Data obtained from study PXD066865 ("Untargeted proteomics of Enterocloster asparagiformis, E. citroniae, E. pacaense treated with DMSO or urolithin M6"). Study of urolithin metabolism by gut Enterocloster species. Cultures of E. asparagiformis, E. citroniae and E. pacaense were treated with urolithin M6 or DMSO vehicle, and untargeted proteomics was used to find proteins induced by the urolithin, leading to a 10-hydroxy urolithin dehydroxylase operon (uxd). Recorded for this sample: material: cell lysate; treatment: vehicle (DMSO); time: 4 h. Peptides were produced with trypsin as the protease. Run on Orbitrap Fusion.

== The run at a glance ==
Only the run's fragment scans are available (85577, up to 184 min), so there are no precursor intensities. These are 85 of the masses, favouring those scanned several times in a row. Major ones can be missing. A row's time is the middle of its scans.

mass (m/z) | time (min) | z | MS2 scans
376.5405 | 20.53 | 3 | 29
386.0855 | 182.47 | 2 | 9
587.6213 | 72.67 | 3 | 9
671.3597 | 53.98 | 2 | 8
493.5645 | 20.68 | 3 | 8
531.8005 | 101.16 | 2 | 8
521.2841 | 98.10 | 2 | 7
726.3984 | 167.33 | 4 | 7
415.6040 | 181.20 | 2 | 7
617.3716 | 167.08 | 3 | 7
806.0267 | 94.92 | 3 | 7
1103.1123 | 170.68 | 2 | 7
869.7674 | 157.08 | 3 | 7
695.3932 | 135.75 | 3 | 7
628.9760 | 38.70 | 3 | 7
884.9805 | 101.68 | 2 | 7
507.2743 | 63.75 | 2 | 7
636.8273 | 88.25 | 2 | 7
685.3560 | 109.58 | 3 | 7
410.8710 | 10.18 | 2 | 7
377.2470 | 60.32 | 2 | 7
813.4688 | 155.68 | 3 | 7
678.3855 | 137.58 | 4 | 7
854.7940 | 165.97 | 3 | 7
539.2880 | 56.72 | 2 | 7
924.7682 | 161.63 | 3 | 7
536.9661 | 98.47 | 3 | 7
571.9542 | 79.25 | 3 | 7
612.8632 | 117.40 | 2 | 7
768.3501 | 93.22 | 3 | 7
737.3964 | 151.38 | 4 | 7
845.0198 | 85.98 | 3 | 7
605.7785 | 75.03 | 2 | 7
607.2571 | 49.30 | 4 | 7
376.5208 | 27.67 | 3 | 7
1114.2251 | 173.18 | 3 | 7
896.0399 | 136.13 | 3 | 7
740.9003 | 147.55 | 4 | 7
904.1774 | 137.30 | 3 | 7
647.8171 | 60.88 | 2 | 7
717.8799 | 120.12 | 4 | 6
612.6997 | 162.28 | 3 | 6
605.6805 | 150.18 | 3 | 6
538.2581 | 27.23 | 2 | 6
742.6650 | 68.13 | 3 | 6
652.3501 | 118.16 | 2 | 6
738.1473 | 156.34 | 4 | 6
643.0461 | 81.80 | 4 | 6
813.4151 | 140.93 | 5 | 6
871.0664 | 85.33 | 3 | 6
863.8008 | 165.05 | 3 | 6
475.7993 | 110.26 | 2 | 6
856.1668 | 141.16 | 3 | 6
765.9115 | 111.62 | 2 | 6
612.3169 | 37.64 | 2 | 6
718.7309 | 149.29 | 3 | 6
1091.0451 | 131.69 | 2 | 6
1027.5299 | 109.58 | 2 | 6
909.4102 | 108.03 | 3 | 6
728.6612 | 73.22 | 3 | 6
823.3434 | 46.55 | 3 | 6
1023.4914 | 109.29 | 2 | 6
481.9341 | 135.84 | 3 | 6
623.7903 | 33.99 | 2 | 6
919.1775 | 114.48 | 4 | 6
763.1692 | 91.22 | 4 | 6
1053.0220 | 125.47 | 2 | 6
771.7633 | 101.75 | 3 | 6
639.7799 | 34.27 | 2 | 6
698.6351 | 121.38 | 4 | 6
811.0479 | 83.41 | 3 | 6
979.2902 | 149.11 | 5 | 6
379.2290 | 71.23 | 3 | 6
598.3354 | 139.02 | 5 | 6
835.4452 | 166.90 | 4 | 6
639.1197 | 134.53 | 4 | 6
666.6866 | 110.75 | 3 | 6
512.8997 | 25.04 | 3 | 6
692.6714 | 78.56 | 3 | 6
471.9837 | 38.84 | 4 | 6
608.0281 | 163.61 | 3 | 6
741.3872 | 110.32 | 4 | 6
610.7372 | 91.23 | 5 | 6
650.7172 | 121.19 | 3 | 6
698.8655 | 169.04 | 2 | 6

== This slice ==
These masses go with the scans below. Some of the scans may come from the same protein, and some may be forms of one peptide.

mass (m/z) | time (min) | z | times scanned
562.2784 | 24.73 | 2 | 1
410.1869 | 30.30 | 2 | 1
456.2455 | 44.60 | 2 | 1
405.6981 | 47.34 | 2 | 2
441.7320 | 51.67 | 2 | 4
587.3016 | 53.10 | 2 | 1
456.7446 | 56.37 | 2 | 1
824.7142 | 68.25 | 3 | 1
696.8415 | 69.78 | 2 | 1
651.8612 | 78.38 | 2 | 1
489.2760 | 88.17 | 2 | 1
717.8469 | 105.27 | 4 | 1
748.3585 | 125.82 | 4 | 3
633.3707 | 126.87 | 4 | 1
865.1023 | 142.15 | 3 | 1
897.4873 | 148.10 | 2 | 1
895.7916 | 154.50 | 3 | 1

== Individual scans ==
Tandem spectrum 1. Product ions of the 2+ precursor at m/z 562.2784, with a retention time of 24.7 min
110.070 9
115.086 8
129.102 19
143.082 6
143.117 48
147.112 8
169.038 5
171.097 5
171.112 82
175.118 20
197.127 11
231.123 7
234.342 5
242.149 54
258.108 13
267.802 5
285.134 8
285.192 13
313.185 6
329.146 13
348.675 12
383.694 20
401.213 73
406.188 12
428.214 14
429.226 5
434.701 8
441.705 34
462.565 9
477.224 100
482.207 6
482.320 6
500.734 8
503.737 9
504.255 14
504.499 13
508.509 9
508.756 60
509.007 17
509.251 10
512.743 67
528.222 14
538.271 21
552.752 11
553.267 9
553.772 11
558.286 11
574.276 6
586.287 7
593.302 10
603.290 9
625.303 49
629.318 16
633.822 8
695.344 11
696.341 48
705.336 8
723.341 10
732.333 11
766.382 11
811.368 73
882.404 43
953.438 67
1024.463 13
Candidate peptides:
1. VAAADASHPER (99%)
From: 3-dehydro-L-gulonate 2-dehydrogenase (yiaK, A0ABV1D519, Enterocloster hominis)
Assigned peaks:
* 110.070 = Imm-H
* 115.086 = internal-AA-CO
* 143.082 = internal-AA
* 143.117 = a2
* 171.112 = b2
* 175.118 = y1
* 242.149 = b3
* 258.108 = internal-AAD
* 285.192 = a4
* 313.185 = b4
* 329.146 = internal-AAAD
* 348.675 = y6++
* 401.213 = y3
* 406.188 = y7++
* 428.214 = b5
* 441.705 = y8++
* 477.224 = y9++
* 503.737 = y10-H2O++
* 512.743 = y10++
* 538.271 = y4
* 553.267 = prec-H2O++
* 553.772 = prec-H2O++ 13C
* 558.286 = a7
* 586.287 = b7
* 625.303 = y5
* 695.344 = a8
* 696.341 = y6
* 705.336 = b8-H2O
* 723.341 = b8
* 811.368 = y7
* 882.404 = y8
* 953.438 = y9

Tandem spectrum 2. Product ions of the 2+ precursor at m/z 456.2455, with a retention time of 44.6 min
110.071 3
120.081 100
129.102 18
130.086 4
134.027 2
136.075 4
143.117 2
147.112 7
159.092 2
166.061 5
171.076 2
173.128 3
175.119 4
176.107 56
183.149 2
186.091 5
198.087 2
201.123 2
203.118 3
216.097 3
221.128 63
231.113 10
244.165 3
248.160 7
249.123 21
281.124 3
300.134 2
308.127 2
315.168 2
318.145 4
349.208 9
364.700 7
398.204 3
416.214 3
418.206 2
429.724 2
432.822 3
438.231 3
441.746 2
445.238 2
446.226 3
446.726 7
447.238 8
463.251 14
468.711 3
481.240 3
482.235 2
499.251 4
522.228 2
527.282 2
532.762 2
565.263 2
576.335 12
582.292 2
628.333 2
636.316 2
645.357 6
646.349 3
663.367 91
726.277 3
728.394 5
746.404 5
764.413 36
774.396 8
Candidate peptides:
1. TFSAASISK (55%)
2. FTSAASISK (5%)
From: ATP-binding protein (WMQ36_01780, A0ABV1CZX2, Enterocloster hominis), if the peptide is right
Assigned peaks (first sequence):
* 120.081 = Imm-F
* 129.102 = y1-H2O
* 130.086 = y1-NH3
* 147.112 = y1
* 173.128 = internal-SI-CO
* 201.123 = internal-SI
* 221.128 = a2
* 231.113 = b2-H2O
* 249.123 = b2
* 318.145 = b3-H2O
* 447.238 = prec-H2O++
* 565.263 = b6
* 576.335 = y6
* 645.357 = y7-H2O
* 663.367 = y7

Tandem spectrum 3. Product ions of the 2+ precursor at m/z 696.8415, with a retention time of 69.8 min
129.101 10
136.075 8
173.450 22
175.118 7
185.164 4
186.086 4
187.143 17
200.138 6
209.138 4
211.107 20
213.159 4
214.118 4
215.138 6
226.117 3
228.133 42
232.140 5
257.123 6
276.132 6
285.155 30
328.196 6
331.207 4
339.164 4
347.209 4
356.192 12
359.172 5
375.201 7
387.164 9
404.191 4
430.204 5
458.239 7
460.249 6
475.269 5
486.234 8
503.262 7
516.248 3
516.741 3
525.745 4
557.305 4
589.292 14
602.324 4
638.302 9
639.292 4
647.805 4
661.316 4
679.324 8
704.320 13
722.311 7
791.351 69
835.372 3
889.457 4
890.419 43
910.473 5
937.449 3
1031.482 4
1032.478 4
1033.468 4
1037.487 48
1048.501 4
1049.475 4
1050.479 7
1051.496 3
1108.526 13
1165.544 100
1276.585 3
Candidate peptides:
1. VQGAFVSDEEVGR (99%)
From: DNA translocase FtsK (GPL26_18550, A0AA41FH29, Enterocloster citroniae)
Assigned peaks:
* 175.118 = y1
* 186.086 = internal-QG
* 200.138 = a2
* 211.107 = b2-NH3
* 228.133 = b2
* 232.140 = y2
* 257.123 = internal-QGA
* 276.132 = internal-GAF
* 285.155 = b3
* 328.196 = a4
* 331.207 = y3
* 339.164 = b4-NH3
* 356.192 = b4
* 375.201 = internal-GAFV
* 404.191 = internal-QGAF
* 460.249 = y4
* 486.234 = b5-NH3
* 503.262 = b5
* 589.292 = y5
* 602.324 = b6
* 638.302 = y12-H2O++
* 704.320 = y6
* 791.351 = y7
* 890.419 = y8
* 1037.487 = y9
* 1108.526 = y10
* 1165.544 = y11
* 1276.585 = y12-NH3

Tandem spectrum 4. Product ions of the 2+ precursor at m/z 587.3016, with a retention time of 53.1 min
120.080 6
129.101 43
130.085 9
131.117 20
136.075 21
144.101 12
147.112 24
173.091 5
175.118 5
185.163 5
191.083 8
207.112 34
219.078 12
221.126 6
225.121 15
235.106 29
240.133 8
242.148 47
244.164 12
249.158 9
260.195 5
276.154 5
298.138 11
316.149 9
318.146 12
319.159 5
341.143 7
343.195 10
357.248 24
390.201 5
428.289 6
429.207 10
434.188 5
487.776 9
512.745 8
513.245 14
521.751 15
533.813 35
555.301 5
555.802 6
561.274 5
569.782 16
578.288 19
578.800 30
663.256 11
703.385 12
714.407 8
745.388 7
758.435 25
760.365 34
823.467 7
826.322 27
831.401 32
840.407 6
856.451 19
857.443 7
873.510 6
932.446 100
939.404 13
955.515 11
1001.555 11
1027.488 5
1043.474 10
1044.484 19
Candidate peptides:
1. IQTAGC[+58.0055]NAPLK (90%)
From: Orotate phosphoribosyltransferase (WMQ36_20140, A0ABV1DA77, Enterocloster hominis)
Assigned peaks:
* 129.101 = y1-H2O
* 130.085 = y1-NH3
* 147.112 = y1
* 225.121 = b2-NH3
* 242.148 = b2
* 260.195 = y2
* 343.195 = b3
* 357.248 = y3
* 428.289 = y4
* 521.751 = y10-H2O++
* 578.288 = prec-H2O++
* 760.365 = y7
* 831.401 = y8
* 932.446 = y9
* 1027.488 = b10
* 1043.474 = y10-NH3

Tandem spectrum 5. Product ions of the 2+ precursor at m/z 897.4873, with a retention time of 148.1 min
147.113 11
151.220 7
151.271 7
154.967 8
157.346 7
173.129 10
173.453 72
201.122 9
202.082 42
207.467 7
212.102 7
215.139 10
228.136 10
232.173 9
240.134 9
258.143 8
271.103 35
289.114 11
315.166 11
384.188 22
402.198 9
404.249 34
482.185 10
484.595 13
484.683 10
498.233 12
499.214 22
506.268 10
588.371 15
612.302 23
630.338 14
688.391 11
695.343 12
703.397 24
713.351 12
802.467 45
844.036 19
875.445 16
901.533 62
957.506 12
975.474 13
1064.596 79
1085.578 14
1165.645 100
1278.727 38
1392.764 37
Candidate peptides:
1. NSSLNLTYVVDAISGIK (99%)
From: YchF/TatD family DNA exonuclease (GPL26_06160, A0AA41K509, Enterocloster citroniae)
Assigned peaks:
* 147.113 = y1
* 173.129 = internal-SL-CO
* 201.122 = internal-SL
* 202.082 = b2
* 215.139 = internal-LT
* 228.136 = internal-LN
* 240.134 = internal-ISG-H2O
* 258.143 = internal-ISG
* 271.103 = b3-H2O
* 289.114 = b3
* 315.166 = internal-SLN
* 384.188 = b4-H2O
* 402.198 = b4
* 404.249 = y4
* 498.233 = b5-H2O
* 499.214 = b5-NH3
* 588.371 = y6
* 612.302 = b6-NH3
* 703.397 = y7
* 713.351 = b7-NH3
* 802.467 = y8
* 901.533 = y9
* 975.474 = b9-NH3
* 1064.596 = y10
* 1165.645 = y11
* 1278.727 = y12
* 1392.764 = y13

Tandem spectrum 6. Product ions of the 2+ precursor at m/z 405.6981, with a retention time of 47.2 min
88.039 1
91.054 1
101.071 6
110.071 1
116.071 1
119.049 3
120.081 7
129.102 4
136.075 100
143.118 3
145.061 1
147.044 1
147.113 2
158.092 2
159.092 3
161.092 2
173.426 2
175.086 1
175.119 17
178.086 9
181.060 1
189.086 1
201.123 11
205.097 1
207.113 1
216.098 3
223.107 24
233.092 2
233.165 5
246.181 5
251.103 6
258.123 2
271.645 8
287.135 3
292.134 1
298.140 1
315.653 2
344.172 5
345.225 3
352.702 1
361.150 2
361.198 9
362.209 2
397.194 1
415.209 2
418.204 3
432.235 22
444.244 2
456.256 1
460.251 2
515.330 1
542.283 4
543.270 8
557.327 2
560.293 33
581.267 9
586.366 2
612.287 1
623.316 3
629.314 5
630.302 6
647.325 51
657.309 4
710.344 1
Candidate peptides: not identified

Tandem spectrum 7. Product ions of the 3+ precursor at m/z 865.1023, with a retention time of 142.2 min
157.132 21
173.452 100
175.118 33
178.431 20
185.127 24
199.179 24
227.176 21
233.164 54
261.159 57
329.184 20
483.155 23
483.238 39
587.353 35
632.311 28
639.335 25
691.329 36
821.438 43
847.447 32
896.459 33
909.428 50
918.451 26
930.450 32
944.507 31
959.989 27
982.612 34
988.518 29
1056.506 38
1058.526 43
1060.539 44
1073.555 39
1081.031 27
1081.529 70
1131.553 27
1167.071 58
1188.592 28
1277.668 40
Candidate peptides: no peptide assigned

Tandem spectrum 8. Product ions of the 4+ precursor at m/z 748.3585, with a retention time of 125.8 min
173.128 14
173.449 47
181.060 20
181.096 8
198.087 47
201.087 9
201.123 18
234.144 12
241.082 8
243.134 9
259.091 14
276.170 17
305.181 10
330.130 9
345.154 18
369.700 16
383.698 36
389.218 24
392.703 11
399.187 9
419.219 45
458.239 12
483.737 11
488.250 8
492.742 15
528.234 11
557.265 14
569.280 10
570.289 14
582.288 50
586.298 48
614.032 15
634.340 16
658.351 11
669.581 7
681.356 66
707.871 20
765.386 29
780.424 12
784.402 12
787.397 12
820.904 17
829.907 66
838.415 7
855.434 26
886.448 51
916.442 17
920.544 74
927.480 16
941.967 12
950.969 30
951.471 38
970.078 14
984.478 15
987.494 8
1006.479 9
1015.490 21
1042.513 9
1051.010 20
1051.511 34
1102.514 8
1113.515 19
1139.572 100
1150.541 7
Candidate peptides: unassigned

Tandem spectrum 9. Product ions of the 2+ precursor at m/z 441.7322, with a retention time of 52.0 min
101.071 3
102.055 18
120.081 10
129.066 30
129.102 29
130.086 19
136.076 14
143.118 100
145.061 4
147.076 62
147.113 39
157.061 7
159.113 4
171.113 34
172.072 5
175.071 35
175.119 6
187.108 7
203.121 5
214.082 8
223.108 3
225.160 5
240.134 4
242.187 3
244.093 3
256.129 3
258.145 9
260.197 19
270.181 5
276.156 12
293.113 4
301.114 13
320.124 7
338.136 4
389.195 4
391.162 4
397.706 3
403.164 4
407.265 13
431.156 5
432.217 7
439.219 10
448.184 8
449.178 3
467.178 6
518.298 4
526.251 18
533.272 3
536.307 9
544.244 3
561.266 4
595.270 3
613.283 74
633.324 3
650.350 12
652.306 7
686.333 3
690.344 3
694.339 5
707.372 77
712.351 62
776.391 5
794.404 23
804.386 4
Candidate peptides:
1. GLVSSYEK (99%)
From: Selenium metabolism protein YedF (ABID13_000783, A0ABV2FT12, Enterocloster citroniae)
Assigned peaks:
* 102.055 = Imm-E
* 129.102 = y1-H2O
* 130.086 = y1-NH3
* 136.076 = Imm-Y
* 143.118 = a2
* 147.113 = y1
* 159.113 = internal-VS-CO
* 171.113 = b2
* 187.108 = internal-VS
* 242.187 = a3
* 258.145 = y2-H2O
* 270.181 = b3
* 276.156 = y2
* 293.113 = internal-YE
* 320.124 = internal-SSY-H2O
* 338.136 = internal-SSY
* 439.219 = y3
* 467.178 = internal-SSYE
* 526.251 = y4
* 595.270 = y5-H2O
* 613.283 = y5
* 694.339 = y6-H2O
* 712.351 = y6
Looks chimeric with: SSGNEFLK/2 at m/z 441.22, with b2 175.071, y2 260.197, y3 407.265, y4 536.307, y5 650.350, y6 707.372, y7 794.404

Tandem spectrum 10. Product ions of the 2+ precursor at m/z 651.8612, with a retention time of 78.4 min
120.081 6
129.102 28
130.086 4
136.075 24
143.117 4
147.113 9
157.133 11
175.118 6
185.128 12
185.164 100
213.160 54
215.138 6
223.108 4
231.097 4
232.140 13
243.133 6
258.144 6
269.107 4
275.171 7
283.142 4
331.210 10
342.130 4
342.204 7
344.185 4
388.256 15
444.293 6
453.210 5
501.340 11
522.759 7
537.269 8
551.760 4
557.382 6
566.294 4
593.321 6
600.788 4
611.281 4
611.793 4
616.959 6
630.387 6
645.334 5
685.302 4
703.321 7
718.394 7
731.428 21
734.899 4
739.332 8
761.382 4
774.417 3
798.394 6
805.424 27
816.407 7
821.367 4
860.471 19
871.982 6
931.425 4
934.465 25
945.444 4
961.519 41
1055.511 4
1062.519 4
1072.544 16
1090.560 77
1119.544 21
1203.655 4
Candidate peptides:
1. VIETETELLQK (99%)
From: DNA translocase FtsK (GPL26_18550, A0AA41FH29, Enterocloster citroniae)
Assigned peaks:
* 129.102 = y1-H2O
* 130.086 = y1-NH3
* 147.113 = y1
* 185.164 = a2
* 213.160 = b2
* 215.138 = internal-IE-CO
* 231.097 = internal-ET
* 243.133 = internal-IE
* 258.144 = y2-NH3
* 275.171 = y2
* 342.204 = b3
* 388.256 = y3
* 501.340 = y4
* 537.269 = y9-NH3++
* 593.321 = y10-H2O++
* 630.387 = y5
* 731.428 = y6
* 860.471 = y7
* 961.519 = y8
* 1072.544 = y9-H2O
* 1090.560 = y9
* 1203.655 = y10

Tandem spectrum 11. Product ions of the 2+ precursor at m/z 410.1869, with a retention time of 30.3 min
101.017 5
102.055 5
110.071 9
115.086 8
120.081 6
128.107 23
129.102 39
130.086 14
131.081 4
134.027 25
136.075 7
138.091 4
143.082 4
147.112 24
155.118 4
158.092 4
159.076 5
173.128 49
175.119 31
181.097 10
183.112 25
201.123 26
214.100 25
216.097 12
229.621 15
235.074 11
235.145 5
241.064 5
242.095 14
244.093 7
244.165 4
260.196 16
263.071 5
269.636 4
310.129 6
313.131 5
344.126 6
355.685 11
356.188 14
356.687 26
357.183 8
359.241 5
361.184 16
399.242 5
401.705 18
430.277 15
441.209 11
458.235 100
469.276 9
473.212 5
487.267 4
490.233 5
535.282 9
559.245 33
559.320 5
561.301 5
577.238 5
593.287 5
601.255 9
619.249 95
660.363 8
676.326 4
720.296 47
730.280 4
Candidate peptides:
1. VTC[+58.0055]PGER (90%)
From: 3-dehydro-L-gulonate 2-dehydrogenase (yiaK, A0ABV1D519, Enterocloster hominis)
Assigned peaks:
* 102.055 = Imm-E
* 158.092 = y1-NH3
* 173.128 = a2
* 175.119 = y1
* 183.112 = b2-H2O
* 201.123 = b2
* 229.621 = y4++
* 235.074 = internal-TC[+58.0055]-CO
* 263.071 = internal-TC[+58.0055]
* 310.129 = y5++
* 344.126 = b3-H2O
* 361.184 = y3
* 441.209 = y4-NH3
* 458.235 = y4
* 619.249 = y5
* 720.296 = y6

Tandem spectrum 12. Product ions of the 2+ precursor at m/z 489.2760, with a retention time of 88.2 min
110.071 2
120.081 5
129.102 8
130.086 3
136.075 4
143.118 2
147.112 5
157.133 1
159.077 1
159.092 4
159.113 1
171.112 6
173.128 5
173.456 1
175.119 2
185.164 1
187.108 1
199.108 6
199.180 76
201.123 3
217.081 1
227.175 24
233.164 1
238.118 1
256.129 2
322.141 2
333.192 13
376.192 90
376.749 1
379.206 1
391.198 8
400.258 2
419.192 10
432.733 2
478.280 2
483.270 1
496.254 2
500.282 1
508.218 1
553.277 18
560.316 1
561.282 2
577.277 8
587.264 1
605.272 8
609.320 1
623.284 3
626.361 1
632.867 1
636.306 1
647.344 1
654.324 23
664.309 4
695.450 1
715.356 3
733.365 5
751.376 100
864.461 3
Candidate peptides:
1. ILPTGYWK (99%)
From: 3-dehydro-L-gulonate 2-dehydrogenase (yiaK, A0ABV1D519, Enterocloster hominis)
Assigned peaks:
* 129.102 = y1-H2O
* 130.086 = y1-NH3
* 136.075 = Imm-Y
* 147.112 = y1
* 159.077 = internal-TG
* 159.092 = Imm-W
* 171.112 = internal-PT-CO
* 199.108 = internal-PT
* 199.180 = a2
* 227.175 = b2
* 238.118 = internal-PTG-H2O
* 256.129 = internal-PTG
* 322.141 = internal-TGY
* 333.192 = y2
* 376.192 = y6++
* 419.192 = internal-PTGY
* 432.733 = y7++
* 496.254 = y3
* 508.218 = internal-TGYW
* 553.277 = y4
* 605.272 = internal-PTGYW
* 654.324 = y5
* 733.365 = y6-H2O
* 751.376 = y6
* 864.461 = y7

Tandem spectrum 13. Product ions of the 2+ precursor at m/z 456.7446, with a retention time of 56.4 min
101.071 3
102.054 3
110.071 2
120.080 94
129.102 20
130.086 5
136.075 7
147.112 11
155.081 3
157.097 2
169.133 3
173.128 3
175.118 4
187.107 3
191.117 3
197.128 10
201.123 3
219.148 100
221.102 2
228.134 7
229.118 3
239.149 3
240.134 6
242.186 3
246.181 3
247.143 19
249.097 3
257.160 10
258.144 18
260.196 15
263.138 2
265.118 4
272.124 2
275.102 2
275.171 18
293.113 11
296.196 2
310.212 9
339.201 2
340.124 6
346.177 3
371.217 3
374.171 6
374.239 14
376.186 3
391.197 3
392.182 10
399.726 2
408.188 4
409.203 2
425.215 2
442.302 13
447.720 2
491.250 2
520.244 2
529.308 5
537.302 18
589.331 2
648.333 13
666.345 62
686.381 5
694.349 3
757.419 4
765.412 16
Candidate peptides:
1. FVEYVQK (99%)
From: 3-dehydro-L-gulonate 2-dehydrogenase (yiaK, A0ABV1D519, Enterocloster hominis)
Assigned peaks:
* 101.071 = Imm-Q
* 102.054 = Imm-E
* 120.080 = Imm-F
* 129.102 = y1-H2O
* 130.086 = y1-NH3
* 136.075 = Imm-Y
* 147.112 = y1
* 201.123 = internal-VE-CO
* 219.148 = a2
* 228.134 = internal-VQ
* 229.118 = internal-VE
* 247.143 = b2
* 257.160 = y2-H2O
* 258.144 = y2-NH3
* 263.138 = internal-YV
* 265.118 = internal-EY-CO
* 275.102 = internal-EY-H2O
* 275.171 = y2
* 293.113 = internal-EY
* 374.171 = internal-VEY-H2O
* 374.239 = y3
* 376.186 = b3
* 391.197 = internal-YVQ
* 392.182 = internal-VEY
* 491.250 = internal-VEYV
* 537.302 = y4
* 648.333 = y5-H2O
* 666.345 = y5
* 765.412 = y6

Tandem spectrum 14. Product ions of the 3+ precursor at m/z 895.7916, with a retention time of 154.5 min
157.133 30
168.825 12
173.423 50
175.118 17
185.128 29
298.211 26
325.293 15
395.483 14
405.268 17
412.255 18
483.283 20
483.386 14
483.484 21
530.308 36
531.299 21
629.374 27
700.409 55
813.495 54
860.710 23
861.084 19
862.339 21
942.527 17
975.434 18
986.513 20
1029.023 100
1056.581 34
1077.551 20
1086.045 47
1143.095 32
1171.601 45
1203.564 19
Candidate peptides:
1. ALDSSSDGEIVEVLVDNEIAVQNLR (90%)
From: Selenium metabolism protein YedF (ABID13_000783, A0ABV2FT12, Enterocloster citroniae)
Assigned peaks:
* 157.133 = a2
* 175.118 = y1
* 185.128 = b2
* 412.255 = internal-IAVQ
* 530.308 = y4
* 629.374 = y5
* 700.409 = y6
* 813.495 = y7
* 862.339 = b9
* 942.527 = y8
* 975.434 = b10
* 1056.581 = y9
* 1171.601 = y10

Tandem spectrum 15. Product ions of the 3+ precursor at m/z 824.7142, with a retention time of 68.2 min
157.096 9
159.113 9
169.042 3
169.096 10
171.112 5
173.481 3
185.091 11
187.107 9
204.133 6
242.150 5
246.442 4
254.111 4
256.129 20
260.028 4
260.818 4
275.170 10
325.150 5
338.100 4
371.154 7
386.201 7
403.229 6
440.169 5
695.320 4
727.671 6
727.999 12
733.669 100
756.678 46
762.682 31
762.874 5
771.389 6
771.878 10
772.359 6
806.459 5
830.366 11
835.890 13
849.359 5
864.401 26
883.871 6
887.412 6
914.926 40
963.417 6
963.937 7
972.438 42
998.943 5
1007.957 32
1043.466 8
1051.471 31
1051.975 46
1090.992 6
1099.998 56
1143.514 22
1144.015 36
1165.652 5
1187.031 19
Candidate peptides:
1. VSSPSADTGGAQSDRDEYFVQAGK (99%)
From: DNA translocase FtsK (GPL26_18550, A0AA41FH29, Enterocloster citroniae)
Assigned peaks:
* 157.096 = internal-SP-CO
* 159.113 = a2
* 169.096 = b2-H2O
* 185.091 = internal-SP
* 187.107 = b2
* 204.133 = y2
* 256.129 = b3-H2O
* 275.170 = y3
* 371.154 = internal-PSAD
* 386.201 = y4-NH3
* 403.229 = y4
* 733.669 = y21+++
* 762.682 = y22+++
* 835.890 = y15++
* 864.401 = y16++
* 914.926 = y17++
* 972.438 = y18++
* 998.943 = y19-H2O++
* 1007.957 = y19++
* 1051.471 = y20++
* 1051.975 = y20++ 13C
* 1099.998 = y21++
* 1143.514 = y22++
* 1144.015 = y22++ 13C
* 1187.031 = y23++

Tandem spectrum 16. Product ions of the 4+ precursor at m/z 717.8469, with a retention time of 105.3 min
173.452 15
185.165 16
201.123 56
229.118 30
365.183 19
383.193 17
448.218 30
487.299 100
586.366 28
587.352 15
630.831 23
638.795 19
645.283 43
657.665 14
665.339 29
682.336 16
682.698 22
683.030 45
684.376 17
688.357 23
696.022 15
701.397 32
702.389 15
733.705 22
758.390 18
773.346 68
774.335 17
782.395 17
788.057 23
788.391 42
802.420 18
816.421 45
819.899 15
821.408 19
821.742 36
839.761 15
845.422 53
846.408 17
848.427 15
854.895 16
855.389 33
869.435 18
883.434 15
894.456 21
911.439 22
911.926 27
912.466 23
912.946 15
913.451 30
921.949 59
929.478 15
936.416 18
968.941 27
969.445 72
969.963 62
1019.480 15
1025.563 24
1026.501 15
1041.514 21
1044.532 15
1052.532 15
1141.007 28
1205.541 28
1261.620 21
Candidate peptides:
1. GKFDPPLNHGQEDTDGLDLDDVGALAR picked at isotope +3 (70%)
2. GKFDPPLN(+0.98)HGQEDTDGLDLDDVGALAR picked at isotope +2 (15%)
From: DNA translocase FtsK (GPL26_18550, A0AA41FH29, Enterocloster citroniae)
Assigned peaks (first sequence):
* 448.218 = b4
* 487.299 = y5
* 586.366 = y6
* 665.339 = y13++
* 684.376 = y7-NH3
* 701.397 = y7
* 816.421 = y8
* 854.895 = b16++
* 855.389 = b16++ 13C
* 869.435 = b8
* 911.439 = b17++
* 912.466 = y9-NH3
* 968.941 = b18++
* 969.445 = b18++ 13C
* 1044.532 = y10

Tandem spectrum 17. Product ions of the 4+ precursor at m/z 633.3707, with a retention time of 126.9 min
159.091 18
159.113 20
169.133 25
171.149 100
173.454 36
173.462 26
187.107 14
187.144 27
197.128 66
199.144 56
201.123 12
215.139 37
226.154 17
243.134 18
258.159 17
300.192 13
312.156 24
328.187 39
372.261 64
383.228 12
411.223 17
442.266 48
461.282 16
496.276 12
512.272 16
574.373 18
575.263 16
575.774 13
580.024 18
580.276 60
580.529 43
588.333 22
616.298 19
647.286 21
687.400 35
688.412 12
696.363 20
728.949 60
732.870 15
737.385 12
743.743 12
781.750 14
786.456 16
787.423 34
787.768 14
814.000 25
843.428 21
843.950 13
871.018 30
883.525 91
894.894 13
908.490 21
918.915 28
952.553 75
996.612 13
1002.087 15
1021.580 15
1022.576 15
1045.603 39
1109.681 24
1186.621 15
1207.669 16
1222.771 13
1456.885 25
Candidate peptides:
1. VVELSVYNGIPHLLIPVVTDPKK (99%)
From: DNA translocase FtsK (GPL26_18550, A0AA41FH29, Enterocloster citroniae)
Assigned peaks:
* 159.113 = internal-SV-CO
* 169.133 = internal-PV-CO
* 171.149 = a2
* 187.107 = internal-SV
* 197.128 = internal-PV
* 199.144 = b2
* 201.123 = internal-LS
* 215.139 = internal-EL-CO
* 226.154 = internal-PK
* 243.134 = internal-EL
* 300.192 = a3
* 328.187 = b3
* 372.261 = y3
* 442.266 = y8++
* 512.272 = internal-PVVTD
* 574.373 = internal-PHLLI
* 588.333 = y5
* 687.400 = y6
* 728.949 = y13++
* 814.000 = y15++
* 871.018 = y16++
* 883.525 = y8
* 952.553 = y17++
* 996.612 = y9
* 1002.087 = y18++
* 1045.603 = y19++
* 1109.681 = y10
* 1207.669 = y22-NH3++
* 1222.771 = y11
* 1456.885 = y13

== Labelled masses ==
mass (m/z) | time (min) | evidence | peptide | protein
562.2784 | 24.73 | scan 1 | VAAADASHPER | yiaK
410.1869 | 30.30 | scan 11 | VTC[+58.0055]PGER | yiaK
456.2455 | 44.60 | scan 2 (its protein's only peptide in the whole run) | TFSAASISK (uncertain) | ATP-binding protein (A0ABV1CZX2), if the peptide is right (rests on one peptide)
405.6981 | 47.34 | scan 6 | unknown | -
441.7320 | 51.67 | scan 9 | GLVSSYEK | Selenium metabolism protein YedF (A0ABV2FT12)
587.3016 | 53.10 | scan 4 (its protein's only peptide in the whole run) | IQTAGC[+58.0055]NAPLK | Orotate phosphoribosyltransferase (A0ABV1DA77) (rests on one peptide)
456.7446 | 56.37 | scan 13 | FVEYVQK | yiaK
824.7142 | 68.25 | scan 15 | VSSPSADTGGAQSDRDEYFVQAGK | DNA translocase FtsK (A0AA41FH29)
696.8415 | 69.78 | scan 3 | VQGAFVSDEEVGR | DNA translocase FtsK (A0AA41FH29)
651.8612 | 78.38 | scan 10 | VIETETELLQK | DNA translocase FtsK (A0AA41FH29)
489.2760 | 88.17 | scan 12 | ILPTGYWK | yiaK
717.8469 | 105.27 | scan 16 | GKFDPPLNHGQEDTDGLDLDDVGALAR picked at isotope +3 (uncertain) | DNA translocase FtsK (A0AA41FH29)
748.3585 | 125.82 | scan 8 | unknown | -
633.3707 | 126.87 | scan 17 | VVELSVYNGIPHLLIPVVTDPKK | DNA translocase FtsK (A0AA41FH29)
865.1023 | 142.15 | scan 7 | unknown | -
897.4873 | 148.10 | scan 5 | NSSLNLTYVVDAISGIK | YchF/TatD family DNA exonuclease (A0AA41K509)
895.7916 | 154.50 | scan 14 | ALDSSSDGEIVEVLVDNEIAVQNLR | Selenium metabolism protein YedF (A0ABV2FT12)

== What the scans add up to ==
- Scans 1, 11, 12 and 13: 4 peptides of 3-dehydro-L-gulonate 2-dehydrogenase (yiaK, A0ABV1D519, Enterocloster hominis). These scans cover residues 54-60, 221-228, 289-299 and 304-310 of its 349 residues.
- Scans 3, 10, 15, 16 and 17: 5 peptides of DNA translocase FtsK (GPL26_18550, A0AA41FH29, Enterocloster citroniae). These scans cover residues 306-332, 445-455, 677-699, 852-864 and 886-909 of its 969 residues.
- Scans 9 and 14: 2 peptides of Selenium metabolism protein YedF (ABID13_000783, A0ABV2FT12, Enterocloster citroniae). These scans cover residues 20-44 and 51-58 of its 222 residues.